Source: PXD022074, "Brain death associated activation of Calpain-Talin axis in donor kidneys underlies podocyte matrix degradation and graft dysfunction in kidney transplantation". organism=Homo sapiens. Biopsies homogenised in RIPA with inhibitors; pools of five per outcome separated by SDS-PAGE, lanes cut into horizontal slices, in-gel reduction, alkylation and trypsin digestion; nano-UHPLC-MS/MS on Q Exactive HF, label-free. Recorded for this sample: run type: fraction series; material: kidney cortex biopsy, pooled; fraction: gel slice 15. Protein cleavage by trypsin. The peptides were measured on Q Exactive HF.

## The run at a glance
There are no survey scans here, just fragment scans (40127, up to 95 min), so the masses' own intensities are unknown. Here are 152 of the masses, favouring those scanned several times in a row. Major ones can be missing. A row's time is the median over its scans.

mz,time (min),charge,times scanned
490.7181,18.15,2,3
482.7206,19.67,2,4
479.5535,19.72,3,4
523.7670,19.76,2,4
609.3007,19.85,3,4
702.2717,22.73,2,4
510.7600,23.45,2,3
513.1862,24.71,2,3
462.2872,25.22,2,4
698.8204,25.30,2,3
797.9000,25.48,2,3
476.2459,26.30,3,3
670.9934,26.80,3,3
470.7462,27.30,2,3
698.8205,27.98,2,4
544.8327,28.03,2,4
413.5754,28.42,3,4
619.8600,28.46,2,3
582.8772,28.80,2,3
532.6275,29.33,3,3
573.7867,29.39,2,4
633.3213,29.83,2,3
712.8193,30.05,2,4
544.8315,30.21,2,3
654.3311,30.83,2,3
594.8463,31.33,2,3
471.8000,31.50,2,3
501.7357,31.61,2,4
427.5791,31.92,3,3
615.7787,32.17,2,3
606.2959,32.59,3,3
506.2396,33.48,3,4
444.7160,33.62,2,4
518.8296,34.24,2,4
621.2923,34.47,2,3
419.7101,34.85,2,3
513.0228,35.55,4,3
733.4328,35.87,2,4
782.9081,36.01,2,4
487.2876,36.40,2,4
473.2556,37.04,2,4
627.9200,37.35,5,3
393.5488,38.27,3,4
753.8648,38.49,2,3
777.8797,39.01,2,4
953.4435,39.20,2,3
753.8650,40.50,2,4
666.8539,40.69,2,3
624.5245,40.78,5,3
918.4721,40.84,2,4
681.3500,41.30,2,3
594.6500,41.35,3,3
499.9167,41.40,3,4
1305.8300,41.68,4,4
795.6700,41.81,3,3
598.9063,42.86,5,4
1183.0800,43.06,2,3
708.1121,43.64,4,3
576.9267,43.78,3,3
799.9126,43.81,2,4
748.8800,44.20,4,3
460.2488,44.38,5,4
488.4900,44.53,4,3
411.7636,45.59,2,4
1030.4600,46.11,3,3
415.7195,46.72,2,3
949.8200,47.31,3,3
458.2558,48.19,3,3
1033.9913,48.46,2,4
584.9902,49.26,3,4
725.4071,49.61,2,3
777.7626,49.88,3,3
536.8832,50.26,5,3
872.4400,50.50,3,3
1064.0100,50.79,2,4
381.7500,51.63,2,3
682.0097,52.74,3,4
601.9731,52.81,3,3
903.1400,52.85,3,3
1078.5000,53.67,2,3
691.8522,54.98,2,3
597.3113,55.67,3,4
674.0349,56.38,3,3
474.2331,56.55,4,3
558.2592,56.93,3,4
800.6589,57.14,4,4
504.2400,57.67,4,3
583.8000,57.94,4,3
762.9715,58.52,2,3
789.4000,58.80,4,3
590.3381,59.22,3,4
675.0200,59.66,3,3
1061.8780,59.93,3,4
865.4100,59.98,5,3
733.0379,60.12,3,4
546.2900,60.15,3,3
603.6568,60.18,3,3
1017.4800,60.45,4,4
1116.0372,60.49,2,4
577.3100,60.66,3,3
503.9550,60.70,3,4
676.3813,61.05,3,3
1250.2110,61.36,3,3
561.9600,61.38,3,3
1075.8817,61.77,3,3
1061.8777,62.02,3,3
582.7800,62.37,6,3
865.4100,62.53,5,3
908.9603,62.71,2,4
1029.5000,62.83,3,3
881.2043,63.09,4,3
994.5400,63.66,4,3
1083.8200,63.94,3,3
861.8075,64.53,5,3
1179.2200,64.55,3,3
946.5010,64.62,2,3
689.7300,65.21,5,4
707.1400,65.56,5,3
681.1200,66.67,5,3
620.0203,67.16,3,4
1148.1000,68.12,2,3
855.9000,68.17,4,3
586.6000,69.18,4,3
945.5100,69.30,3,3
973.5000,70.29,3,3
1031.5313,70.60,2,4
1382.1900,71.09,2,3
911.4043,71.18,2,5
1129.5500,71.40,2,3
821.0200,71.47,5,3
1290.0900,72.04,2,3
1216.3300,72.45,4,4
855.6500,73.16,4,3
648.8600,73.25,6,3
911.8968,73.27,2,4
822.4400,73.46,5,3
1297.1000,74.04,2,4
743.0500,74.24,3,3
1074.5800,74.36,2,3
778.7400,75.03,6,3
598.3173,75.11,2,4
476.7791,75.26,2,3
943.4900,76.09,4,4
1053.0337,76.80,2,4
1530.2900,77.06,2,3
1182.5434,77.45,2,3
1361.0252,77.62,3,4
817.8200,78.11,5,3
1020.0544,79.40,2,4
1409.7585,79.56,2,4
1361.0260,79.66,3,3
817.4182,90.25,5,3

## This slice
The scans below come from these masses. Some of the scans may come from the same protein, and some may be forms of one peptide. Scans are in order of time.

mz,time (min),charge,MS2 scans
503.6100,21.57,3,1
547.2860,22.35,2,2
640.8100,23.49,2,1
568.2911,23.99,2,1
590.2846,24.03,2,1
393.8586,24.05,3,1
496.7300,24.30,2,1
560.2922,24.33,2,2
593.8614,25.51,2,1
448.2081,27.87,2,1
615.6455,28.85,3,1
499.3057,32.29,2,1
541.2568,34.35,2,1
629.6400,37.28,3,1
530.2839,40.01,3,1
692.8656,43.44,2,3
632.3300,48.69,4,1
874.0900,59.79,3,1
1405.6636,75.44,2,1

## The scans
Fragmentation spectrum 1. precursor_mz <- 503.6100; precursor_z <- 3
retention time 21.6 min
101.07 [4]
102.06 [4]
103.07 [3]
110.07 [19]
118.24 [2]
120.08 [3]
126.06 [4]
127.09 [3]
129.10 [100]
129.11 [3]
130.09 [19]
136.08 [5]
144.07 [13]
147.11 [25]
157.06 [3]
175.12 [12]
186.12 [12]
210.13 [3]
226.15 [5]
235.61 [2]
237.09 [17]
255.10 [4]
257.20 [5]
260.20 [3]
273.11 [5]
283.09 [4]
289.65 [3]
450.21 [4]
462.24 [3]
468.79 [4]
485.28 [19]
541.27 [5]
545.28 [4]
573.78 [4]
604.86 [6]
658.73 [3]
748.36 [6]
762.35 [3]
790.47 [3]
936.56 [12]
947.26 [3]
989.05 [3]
Candidate: no reliable match

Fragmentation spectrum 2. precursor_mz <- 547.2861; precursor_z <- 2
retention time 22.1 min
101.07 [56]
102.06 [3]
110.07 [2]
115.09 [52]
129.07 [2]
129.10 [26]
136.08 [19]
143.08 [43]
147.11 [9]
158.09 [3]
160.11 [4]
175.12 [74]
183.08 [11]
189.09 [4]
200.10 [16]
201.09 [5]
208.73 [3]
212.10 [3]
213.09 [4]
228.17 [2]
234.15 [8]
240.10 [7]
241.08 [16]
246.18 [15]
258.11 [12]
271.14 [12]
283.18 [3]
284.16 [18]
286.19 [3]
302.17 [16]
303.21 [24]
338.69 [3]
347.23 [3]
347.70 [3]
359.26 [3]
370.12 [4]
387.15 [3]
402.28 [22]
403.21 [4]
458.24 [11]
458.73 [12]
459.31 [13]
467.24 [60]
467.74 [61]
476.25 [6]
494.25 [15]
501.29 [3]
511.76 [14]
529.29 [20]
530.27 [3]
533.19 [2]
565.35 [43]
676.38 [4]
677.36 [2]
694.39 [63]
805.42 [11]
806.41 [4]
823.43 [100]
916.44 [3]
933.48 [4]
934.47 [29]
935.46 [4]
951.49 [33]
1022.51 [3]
Candidate: AAQEEYVKR
Probability: 0.99
Assigned peaks: {"y6": 823.43, "y1": 175.12, "y5": 694.39, "y7-NH3^2+": 467.74, "y7-H2O^2+": 467.24, "immonium Q": 101.07, "a2": 115.09, "y4": 565.35, "b2": 143.08, "y7": 951.49, "y7-NH3": 934.47, "y2": 303.21, "y3": 402.28, "immonium Y": 136.08, "int(AQ)": 200.10, "y8^2+": 511.76, "b3": 271.14, "int(QE)": 258.11, "y6-H2O": 805.42, "int(QE-H2O)": 240.10, "y7^2+": 476.25, "y7-H2O": 933.48, "y5-H2O": 676.38, "y6-H2O^2+": 403.21, "y4^2+": 283.18, "immonium E": 102.06, "y5^2+": 347.70, "y2-NH3": 286.19, "y5-H2O^2+": 338.69, "int(QEE)": 387.15, "y1-NH3": 158.09, "y5-NH3": 677.36, "int(VK)": 228.17}

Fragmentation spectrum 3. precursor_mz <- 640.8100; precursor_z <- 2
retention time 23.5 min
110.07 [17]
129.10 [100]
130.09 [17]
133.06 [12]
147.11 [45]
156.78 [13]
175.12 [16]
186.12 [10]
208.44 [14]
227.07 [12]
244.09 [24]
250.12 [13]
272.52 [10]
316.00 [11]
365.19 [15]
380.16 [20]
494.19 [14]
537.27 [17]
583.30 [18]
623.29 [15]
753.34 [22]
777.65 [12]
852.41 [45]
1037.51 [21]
Candidate: DQGKVTDTASMK
Probability: 0.99
Assigned peaks: {"y1-H2O": 129.10, "y1": 147.11, "y8": 852.41, "b2": 244.09, "y7": 753.34, "y11^2+": 583.30, "y1-NH3": 130.09, "y5": 537.27, "y3": 365.19, "b2-NH3": 227.07, "int(GK)": 186.12}

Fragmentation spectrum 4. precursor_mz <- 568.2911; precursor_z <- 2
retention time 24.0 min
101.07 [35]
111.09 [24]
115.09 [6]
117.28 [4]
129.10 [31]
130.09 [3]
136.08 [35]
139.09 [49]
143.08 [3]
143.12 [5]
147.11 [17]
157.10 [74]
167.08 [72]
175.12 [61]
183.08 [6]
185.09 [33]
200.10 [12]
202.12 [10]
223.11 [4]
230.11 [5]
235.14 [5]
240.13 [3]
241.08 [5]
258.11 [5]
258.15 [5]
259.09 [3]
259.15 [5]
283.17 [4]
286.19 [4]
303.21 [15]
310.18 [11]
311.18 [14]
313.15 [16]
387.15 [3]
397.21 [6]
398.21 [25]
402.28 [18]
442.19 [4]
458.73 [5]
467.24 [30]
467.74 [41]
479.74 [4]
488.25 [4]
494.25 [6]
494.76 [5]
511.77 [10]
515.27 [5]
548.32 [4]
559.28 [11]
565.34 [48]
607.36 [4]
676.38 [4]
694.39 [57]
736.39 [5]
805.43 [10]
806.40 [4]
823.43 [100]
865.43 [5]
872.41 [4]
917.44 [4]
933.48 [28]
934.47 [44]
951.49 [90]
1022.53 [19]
Compared with scan 2, the neutral mass is about 42.01 Da heavier. Shared peaks include scan 2's y2, y3, y4, y4^2+, y5, y6, y7 and y8^2+. Shifted by that mass: scan 2's b2 to 185.09, b3 to 313.15.
Candidate: [+42.0106]-AAQEEYVKR
Probability: 0.90
Assigned peaks: {"y6": 823.43, "y7": 951.49, "a2": 157.10, "b2-H2O": 167.08, "y1": 175.12, "y5": 694.39, "y4": 565.34, "y7-NH3": 934.47, "y7-NH3^2+": 467.74, "immonium Q": 101.07, "immonium Y": 136.08, "b2": 185.09, "y7-H2O^2+": 467.24, "y7-H2O": 933.48, "y8": 1022.53, "y3": 402.28, "b3": 313.15, "y2": 303.21, "int(AQ)": 200.10, "precursor-H2O^2+": 559.28, "y6-H2O": 805.43, "y8^2+": 511.77, "int(EE-H2O)": 241.08, "int(QE)": 258.11, "int(QE-CO)": 230.11, "y4-NH3": 548.32, "y5-H2O": 676.38, "y6-NH3": 806.40, "y2-NH3": 286.19, "y4^2+": 283.17, "b4": 442.19, "int(QEE)": 387.15, "int(EE)": 259.09}

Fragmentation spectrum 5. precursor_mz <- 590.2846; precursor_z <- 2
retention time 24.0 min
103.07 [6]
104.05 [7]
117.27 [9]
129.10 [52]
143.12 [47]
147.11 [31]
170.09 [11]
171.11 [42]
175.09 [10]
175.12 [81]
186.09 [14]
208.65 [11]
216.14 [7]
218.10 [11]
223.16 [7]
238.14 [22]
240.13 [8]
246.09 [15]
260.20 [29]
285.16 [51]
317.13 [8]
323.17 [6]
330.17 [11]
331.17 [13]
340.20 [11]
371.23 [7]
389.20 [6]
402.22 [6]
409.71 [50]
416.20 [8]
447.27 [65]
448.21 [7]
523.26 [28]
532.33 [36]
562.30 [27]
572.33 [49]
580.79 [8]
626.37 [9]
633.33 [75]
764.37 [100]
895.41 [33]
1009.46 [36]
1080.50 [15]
Candidate: VANMMADSGKR
Probability: 0.99
Assigned peaks: {"y7": 764.37, "y1": 175.12, "y6": 633.33, "y4": 447.27, "b3": 285.16, "a2": 143.12, "b2": 171.11, "y9": 1009.46, "y8": 895.41, "y5": 562.30, "y10": 1080.50, "int(NM)": 246.09, "int(AN)": 186.09, "int(NM-CO)": 218.10, "int(ANM)": 317.13, "b4": 416.20, "immonium M": 104.05, "y8^2+": 448.21}

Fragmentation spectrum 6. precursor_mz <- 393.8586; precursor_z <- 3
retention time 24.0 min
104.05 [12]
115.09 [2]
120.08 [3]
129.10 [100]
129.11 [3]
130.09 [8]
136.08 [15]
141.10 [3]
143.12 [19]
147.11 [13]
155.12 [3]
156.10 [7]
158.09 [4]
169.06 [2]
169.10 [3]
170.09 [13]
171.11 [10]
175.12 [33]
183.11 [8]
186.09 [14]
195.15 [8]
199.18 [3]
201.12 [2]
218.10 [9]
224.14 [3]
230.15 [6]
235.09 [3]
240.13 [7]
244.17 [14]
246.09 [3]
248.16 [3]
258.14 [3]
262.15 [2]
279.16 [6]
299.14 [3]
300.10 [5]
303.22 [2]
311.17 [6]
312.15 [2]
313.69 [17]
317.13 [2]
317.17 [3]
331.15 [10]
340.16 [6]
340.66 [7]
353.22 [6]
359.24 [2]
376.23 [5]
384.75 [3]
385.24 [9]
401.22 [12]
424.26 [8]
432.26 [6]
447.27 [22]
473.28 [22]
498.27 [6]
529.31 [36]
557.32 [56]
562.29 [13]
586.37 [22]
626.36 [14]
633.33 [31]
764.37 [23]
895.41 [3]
The same neutral mass as scan 5, in a different charge state and at about the same time. Shared peaks include that scan's b2, y1, y4, y5, y6, y7 and y8.
Candidate: VANMMADSGKR
Probability: 0.99
Assigned peaks: {"y1": 175.12, "y6": 633.33, "y7": 764.37, "y4": 447.27, "a2": 143.12, "y5": 562.29, "immonium M": 104.05, "b2": 171.11, "y1-NH3": 158.09, "immonium R": 129.11, "y8": 895.41, "y4^2+": 224.14, "y6^2+": 317.17, "y2": 303.22, "int(ANM)": 317.13}

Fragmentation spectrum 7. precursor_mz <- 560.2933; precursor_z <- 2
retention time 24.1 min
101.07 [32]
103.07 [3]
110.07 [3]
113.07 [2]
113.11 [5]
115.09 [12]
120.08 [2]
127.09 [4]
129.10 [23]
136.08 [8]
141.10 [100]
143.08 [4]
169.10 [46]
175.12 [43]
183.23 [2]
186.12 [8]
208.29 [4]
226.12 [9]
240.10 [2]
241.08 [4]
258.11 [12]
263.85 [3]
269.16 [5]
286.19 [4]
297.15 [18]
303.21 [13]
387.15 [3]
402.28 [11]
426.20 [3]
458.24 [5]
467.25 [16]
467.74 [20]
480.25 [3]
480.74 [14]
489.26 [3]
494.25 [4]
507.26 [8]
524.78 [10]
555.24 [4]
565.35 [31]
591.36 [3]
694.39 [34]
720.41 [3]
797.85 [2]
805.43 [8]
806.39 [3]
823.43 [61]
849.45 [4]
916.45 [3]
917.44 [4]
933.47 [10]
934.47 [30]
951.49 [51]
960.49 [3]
Relative to scan 2, this peptide measures about 26.01 Da heavier. The peaks in common include that scan's y1, y2, y3, y4, y5, y6 and y7. Moved by the same mass: scan 2's b2 to 169.10, b3 to 297.15.
Candidate: [+26.0157]-AAQEEYVKR
Probability: 0.50
Close rivals: none of these (0.50)
Assigned peaks: {"a2": 141.10, "y6": 823.43, "y7": 951.49, "b2": 169.10, "y1": 175.12, "y5": 694.39, "immonium Q": 101.07, "y4": 565.35, "y7-NH3": 934.47, "y7-NH3^2+": 467.74, "b3": 297.15, "y7-H2O^2+": 467.25, "y2": 303.21, "int(QE)": 258.11, "y3": 402.28, "y7-H2O": 933.47, "immonium Y": 136.08, "y6-H2O": 805.43, "a3": 269.16, "y2-NH3": 286.19, "b5": 555.24, "b4": 426.20, "int(QEE)": 387.15, "int(QE-H2O)": 240.10}

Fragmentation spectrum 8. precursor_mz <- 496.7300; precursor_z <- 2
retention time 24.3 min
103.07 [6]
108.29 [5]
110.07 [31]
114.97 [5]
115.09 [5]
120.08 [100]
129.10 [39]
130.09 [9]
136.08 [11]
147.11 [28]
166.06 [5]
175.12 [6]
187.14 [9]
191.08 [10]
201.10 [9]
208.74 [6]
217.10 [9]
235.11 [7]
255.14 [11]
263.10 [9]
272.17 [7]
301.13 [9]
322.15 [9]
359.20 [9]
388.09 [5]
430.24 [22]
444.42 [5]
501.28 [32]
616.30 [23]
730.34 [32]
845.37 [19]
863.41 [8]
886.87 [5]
Candidate: FDNDAASPR
Probability: 0.90
Assigned peaks: {"immonium F": 120.08, "y7": 730.34, "y5": 501.28, "y6": 616.30, "y4": 430.24, "y8": 845.37, "y2-NH3": 255.14, "b2": 263.10, "y3": 359.20, "a2": 235.11, "y2": 272.17, "y1": 175.12}

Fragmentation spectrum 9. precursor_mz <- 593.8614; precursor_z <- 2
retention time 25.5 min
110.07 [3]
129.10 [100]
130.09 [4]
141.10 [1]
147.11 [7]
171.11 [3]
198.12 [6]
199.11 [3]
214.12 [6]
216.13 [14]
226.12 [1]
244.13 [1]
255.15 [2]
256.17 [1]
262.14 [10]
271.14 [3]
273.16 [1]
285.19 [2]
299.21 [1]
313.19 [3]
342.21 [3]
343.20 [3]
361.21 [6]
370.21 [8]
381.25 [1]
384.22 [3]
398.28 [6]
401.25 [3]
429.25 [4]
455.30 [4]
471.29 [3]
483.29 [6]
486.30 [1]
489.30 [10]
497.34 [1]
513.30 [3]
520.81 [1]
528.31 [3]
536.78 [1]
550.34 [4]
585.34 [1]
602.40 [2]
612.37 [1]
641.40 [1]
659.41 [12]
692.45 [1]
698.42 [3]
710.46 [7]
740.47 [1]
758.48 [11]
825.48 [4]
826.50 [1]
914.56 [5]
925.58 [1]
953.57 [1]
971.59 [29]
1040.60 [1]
Candidate: SKGGVVGIKVDK
Probability: 0.99
Assigned peaks: {"y1-H2O": 129.10, "y10": 971.59, "b2": 216.13, "y6": 659.41, "y7": 758.48, "y4": 489.30, "y2": 262.14, "y1": 147.11, "y3": 361.21, "b2-H2O": 198.12, "int(VGIK)": 398.28, "int(GGV)": 214.12, "y9": 914.56, "y11^2+": 550.34, "b5": 429.25, "y1-NH3": 130.09, "int(KGGV)": 342.21, "int(GGVV)": 313.19, "a5": 401.25, "y3-H2O": 343.20, "b2-NH3": 199.11, "y4-H2O": 471.29, "b6": 528.31, "b8": 698.42, "int(GI)": 171.11, "b3-H2O": 255.15, "y5": 602.40, "b3": 273.16, "y10^2+": 486.30, "y10-H2O": 953.57, "y2-H2O": 244.13, "b10": 925.58, "y7-H2O": 740.47, "int(GIK)": 299.21, "b7": 585.34, "b11^2+": 520.81, "int(GVV)": 256.17, "y6-H2O": 641.40, "b11": 1040.60}

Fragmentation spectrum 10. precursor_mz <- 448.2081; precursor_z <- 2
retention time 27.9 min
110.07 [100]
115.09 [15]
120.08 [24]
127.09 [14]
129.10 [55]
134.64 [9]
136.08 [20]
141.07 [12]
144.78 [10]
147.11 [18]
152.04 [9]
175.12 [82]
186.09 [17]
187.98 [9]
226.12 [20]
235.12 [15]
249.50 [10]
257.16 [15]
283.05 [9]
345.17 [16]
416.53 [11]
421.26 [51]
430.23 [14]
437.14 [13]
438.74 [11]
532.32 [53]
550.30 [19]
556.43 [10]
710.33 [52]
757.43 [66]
Candidate: ANC[+57.0215]EFVR
Probability: 0.95
Assigned peaks: {"y1": 175.12, "y5": 710.33, "y3": 421.26, "immonium F": 120.08, "y4": 550.30, "b2": 186.09, "y2-NH3": 257.16, "int(C[+57.0215]EF)": 437.14}

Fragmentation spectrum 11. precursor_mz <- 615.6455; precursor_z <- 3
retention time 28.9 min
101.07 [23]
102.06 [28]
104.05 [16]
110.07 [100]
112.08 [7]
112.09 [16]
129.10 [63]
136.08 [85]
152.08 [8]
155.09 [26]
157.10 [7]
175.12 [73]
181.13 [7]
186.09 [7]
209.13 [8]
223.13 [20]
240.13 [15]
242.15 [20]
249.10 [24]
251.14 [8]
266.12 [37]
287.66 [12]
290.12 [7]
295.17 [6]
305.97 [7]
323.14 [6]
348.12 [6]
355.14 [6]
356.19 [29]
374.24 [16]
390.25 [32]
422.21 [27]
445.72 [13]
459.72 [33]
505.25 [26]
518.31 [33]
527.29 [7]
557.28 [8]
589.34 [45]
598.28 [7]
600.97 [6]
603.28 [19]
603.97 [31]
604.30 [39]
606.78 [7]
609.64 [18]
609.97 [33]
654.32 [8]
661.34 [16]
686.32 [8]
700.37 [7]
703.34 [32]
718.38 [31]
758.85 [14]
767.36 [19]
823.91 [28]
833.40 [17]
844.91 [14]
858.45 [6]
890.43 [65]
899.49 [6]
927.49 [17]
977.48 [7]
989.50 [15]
Candidate: [+42.0106]-RLQSIGTENTEENRR
Probability: 0.75
Close rivals: none of these (0.25)
Assigned peaks: {"y1": 175.12, "precursor-NH3^3+": 609.97, "y7^2+": 459.72, "y14^2+": 823.91, "immonium E": 102.06, "immonium Q": 101.07, "y3^2+": 223.13, "y13^2+": 767.36, "y10^2+": 603.28, "precursor-H2O^3+": 609.64, "b8": 927.49, "immonium R-NH3": 112.09, "y13-NH3^2+": 758.85, "y4^2+": 287.66, "y4-NH3": 557.28, "y5-NH3": 686.32, "b4": 527.29, "b2-NH3": 295.17, "a8": 899.49}

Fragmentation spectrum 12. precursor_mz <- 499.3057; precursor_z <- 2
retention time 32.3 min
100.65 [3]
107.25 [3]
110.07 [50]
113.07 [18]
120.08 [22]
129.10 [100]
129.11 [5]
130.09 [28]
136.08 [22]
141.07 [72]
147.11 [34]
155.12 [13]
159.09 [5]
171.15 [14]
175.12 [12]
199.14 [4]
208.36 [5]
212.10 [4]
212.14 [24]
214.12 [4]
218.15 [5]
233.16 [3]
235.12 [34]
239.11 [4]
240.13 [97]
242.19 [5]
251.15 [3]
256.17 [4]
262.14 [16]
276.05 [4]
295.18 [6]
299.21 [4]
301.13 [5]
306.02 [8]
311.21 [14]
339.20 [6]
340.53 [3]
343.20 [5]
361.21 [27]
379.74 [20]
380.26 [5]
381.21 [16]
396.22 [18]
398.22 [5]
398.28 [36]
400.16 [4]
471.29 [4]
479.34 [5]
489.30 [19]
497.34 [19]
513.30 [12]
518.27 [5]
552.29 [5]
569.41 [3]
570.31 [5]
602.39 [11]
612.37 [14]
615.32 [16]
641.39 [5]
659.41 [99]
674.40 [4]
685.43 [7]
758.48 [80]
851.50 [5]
Relative to scan 9, the neutral mass is about 189.11 Da lighter. Shared peaks include that scan's y1, y2, y3, y4, y5, y6 and y7. Moved by the same mass: scan 9's b5 to 240.13 (b3 here), b6 to 339.20 (b4 here), b7 to 396.22 (b5 here), b11 to 851.50 (b9 here).
Candidate: [+26.0157]-GGVVGIKVDK
Probability: 0.90
Assigned peaks: {"y1-H2O": 129.10, "y6": 659.41, "b3": 240.13, "y7": 758.48, "b2": 141.07, "int(VGIK)": 398.28, "y1": 147.11, "y1-NH3": 130.09, "y3": 361.21, "a3": 212.14, "y7^2+": 379.74, "y4": 489.30, "b5": 396.22, "a2": 113.07, "y2": 262.14, "a4": 311.21, "int(VV-CO)": 171.15, "y5": 602.39, "b4": 339.20, "y6-H2O": 641.39, "b9": 851.50, "y3-H2O": 343.20, "int(IK)": 242.19, "int(VV)": 199.14, "y4-H2O": 471.29, "int(GIK)": 299.21, "int(GVV)": 256.17}

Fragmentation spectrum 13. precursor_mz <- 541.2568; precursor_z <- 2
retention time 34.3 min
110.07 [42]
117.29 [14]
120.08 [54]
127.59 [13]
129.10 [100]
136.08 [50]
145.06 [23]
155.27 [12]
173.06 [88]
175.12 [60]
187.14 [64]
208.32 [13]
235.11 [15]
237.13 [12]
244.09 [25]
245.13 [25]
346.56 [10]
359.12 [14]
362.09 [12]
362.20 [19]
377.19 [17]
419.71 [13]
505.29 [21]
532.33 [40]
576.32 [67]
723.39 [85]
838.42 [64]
Candidate: DGADFAKW[+15.9949]R
Probability: 0.90
Assigned peaks: {"b2": 173.06, "y5": 723.39, "y4": 576.32, "y6": 838.42, "y1": 175.12, "immonium F": 120.08, "b3": 244.09, "a2": 145.06, "y3": 505.29, "y5^2+": 362.20, "y2": 377.19, "b4": 359.12, "y6^2+": 419.71}

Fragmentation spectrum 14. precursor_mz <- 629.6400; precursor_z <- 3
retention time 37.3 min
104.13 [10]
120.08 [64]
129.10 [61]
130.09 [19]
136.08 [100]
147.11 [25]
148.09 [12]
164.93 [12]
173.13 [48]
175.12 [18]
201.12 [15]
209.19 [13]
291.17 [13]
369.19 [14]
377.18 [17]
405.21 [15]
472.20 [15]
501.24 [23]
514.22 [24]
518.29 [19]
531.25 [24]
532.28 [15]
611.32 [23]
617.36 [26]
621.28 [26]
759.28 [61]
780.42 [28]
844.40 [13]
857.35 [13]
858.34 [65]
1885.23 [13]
Candidate: unassigned

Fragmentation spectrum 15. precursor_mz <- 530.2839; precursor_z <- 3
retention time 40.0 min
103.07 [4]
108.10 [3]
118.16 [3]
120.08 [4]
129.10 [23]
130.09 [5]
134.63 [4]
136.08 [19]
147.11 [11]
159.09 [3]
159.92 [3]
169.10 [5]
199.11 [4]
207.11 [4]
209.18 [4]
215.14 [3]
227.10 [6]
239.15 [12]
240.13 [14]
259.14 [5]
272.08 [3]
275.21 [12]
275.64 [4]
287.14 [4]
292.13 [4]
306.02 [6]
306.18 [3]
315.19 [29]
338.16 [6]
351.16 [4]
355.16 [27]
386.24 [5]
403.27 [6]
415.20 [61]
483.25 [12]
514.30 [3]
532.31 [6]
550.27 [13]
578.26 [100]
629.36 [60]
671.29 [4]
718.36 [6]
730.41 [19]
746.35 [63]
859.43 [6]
Candidate: [+26.0157]-PYQYPALTPEQKK
Probability: 0.90
Assigned peaks: {"b4": 578.26, "b6": 746.35, "b3": 415.20, "y5": 629.36, "y5^2+": 315.19, "int(PEQ)": 355.16, "y1-H2O": 129.10, "immonium Y": 136.08, "y6": 730.41, "a4": 550.27, "y2": 275.21, "int(PEQK)": 483.25, "y1": 147.11, "y3": 403.27, "y4": 532.31, "a6": 718.36, "b7": 859.43, "int(PE)": 227.10, "int(PA)": 169.10, "y1-NH3": 130.09, "y3-NH3": 386.24, "a2": 259.14, "b2": 287.14, "int(TP)": 199.11, "int(YQ)": 292.13, "y5-H2O^2+": 306.18, "int(LT)": 215.14}

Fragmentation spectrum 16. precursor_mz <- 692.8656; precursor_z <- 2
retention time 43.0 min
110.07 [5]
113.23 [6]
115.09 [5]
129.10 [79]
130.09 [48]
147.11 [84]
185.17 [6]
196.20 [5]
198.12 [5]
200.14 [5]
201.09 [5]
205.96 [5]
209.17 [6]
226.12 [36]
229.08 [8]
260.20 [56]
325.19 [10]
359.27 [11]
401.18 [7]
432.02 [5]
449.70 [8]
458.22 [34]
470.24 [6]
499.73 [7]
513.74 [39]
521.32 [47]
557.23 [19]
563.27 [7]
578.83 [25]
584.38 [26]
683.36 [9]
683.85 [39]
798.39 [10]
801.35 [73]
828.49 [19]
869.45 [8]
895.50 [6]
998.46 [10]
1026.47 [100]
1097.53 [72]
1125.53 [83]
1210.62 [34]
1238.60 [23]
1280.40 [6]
Candidate: [+42.0106]-ADDGRPFPQVIK
Probability: 0.80
Close rivals: none of these (0.20)
Assigned peaks: {"b9": 1026.47, "y1": 147.11, "b10": 1125.53, "y1-H2O": 129.10, "b7": 801.35, "a10": 1097.53, "y2": 260.20, "y1-NH3": 130.09, "y9^2+": 521.32, "precursor-H2O^2+": 683.85, "b9^2+": 513.74, "int(PQ)": 226.12, "y5": 584.38, "y10^2+": 578.83, "y7": 828.49, "b5": 557.23, "y3": 359.27, "int(PQV)": 325.19, "b8^2+": 449.70, "b2": 229.08, "b10^2+": 563.27, "b7^2+": 401.18, "int(PFPQ)": 470.24, "a2": 201.09, "int(PQ-CO)": 198.12}

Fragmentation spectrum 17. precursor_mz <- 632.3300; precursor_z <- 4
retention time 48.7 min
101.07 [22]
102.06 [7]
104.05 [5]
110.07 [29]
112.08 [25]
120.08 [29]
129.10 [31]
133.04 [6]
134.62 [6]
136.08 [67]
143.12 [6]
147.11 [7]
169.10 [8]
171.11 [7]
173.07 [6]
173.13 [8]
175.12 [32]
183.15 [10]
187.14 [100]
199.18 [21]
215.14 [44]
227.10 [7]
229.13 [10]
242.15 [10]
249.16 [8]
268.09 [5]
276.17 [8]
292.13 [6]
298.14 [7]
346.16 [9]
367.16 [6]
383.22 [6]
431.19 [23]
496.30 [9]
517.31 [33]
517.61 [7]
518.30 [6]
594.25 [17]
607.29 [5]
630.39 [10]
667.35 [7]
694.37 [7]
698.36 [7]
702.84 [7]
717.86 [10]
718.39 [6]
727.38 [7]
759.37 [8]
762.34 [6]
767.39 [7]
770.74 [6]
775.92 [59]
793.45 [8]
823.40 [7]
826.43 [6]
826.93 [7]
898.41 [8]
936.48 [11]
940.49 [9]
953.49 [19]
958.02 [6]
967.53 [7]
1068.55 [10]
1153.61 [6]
Candidate: [+42.0106]-PYQYPALTPEQKKELSDIAHR
Probability: 0.99
Assigned peaks: {"immonium Y": 136.08, "y13^2+": 775.92, "y1": 175.12, "immonium H": 110.07, "a1": 112.08, "b3": 431.19, "immonium Q": 101.07, "y8": 940.49, "y4": 496.30, "y13^3+": 517.61, "y6": 698.36, "y14^2+ 13C": 826.93, "immonium E": 102.06, "b6": 762.34, "y17-H2O^2+": 958.02, "y3": 383.22, "y12-H2O^2+": 718.39, "y14^2+": 826.43}

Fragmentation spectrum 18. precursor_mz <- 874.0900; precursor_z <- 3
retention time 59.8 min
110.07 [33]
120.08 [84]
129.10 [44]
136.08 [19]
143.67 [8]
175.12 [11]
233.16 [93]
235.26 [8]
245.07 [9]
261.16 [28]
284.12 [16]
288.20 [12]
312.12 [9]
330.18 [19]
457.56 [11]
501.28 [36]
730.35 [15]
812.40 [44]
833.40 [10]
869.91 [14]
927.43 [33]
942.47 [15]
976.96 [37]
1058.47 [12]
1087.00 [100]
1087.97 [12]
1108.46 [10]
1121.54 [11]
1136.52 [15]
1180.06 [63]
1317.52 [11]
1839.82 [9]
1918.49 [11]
Candidate: FISVGYVDDTQFVRFDNDAASPR at M+1
Probability: 0.99
Assigned peaks: {"y19^2+": 1087.00, "a2": 233.16, "immonium F": 120.08, "y21^2+": 1180.06, "y14^2+": 812.40, "y17^2+": 976.96, "y5": 501.28, "y16^2+": 927.43, "b2": 261.16, "b3-H2O": 330.18, "immonium Y": 136.08, "y20^2+": 1136.52, "y7": 730.35, "y15^2+": 869.91, "y18^2+": 1058.47, "y1": 175.12}

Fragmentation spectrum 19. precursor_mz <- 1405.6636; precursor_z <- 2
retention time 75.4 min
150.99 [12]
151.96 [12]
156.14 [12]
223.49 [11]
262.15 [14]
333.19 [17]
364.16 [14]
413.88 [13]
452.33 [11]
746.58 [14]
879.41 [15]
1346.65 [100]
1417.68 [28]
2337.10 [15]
Candidate: LVATDGAFSMDGDIAPLQEIC[+57.0215]C[+57.0215]LASR
Probability: 0.60
Close rivals: none of these (0.40)
Assigned peaks: {"y11": 1346.65, "y12": 1417.68, "y3": 333.19, "y7": 879.41, "y2": 262.15}

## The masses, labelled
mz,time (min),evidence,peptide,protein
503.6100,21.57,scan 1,not assigned,-
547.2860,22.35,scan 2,AAQEEYVKR,ALDOA
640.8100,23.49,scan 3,DQGKVTDTASMK,PLBD1
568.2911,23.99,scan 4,[+42.0106]-AAQEEYVKR,ALDOA
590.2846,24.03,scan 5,VANMMADSGKR,PLBD1
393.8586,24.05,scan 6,VANMMADSGKR,PLBD1
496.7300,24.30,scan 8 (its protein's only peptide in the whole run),FDNDAASPR,HLA-E (rests on one peptide)
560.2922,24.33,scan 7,[+26.0157]-AAQEEYVKR (uncertain),"ALDOA, if the peptide is right"
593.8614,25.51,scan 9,SKGGVVGIKVDK,ALDOA
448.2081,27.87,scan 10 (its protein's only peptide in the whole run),ANC[+57.0215]EFVR,TCN2 (rests on one peptide)
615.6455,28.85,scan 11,[+42.0106]-RLQSIGTENTEENRR (uncertain),"ALDOA, if the peptide is right"
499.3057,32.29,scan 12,[+26.0157]-GGVVGIKVDK,ALDOA
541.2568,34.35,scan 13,DGADFAKW[+15.9949]R,ALDOA (or a close relative)
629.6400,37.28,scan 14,not assigned,-
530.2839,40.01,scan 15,[+26.0157]-PYQYPALTPEQKK,ALDOA
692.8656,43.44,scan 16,[+42.0106]-ADDGRPFPQVIK (uncertain),"ALDOA, if the peptide is right"
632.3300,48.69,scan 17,[+42.0106]-PYQYPALTPEQKKELSDIAHR,ALDOA
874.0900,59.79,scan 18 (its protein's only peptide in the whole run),FISVGYVDDTQFVRFDNDAASPR at M+1,HLA-E (rests on one peptide)
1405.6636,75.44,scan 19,LVATDGAFSMDGDIAPLQEIC[+57.0215]C[+57.0215]LASR (uncertain),"GCAT, if the peptide is right"

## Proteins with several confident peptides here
- Scans 2, 4, 9, 12, 13, 15 and 17: 6 peptides of Fructose-bisphosphate aldolase A (ALDOA, P04075). These scans cover residues 2-22, 100-111, 141-149 and 323-331 of its 364 residues. 1 of the peptides could also come from a close relative. Scans 7, 11 and 16 may belong here too.
- Scans 3, 5 and 6: 2 peptides of Phospholipase B-like 1 (PLBD1, Q6P4A8). These scans cover residues 328-338 and 440-451 of its 553 residues.
- Scans 8 and 18: 2 peptides of HLA class I histocompatibility antigen, alpha chain E (HLA-E, P13747). These scans cover residues 43-65 of its 358 residues.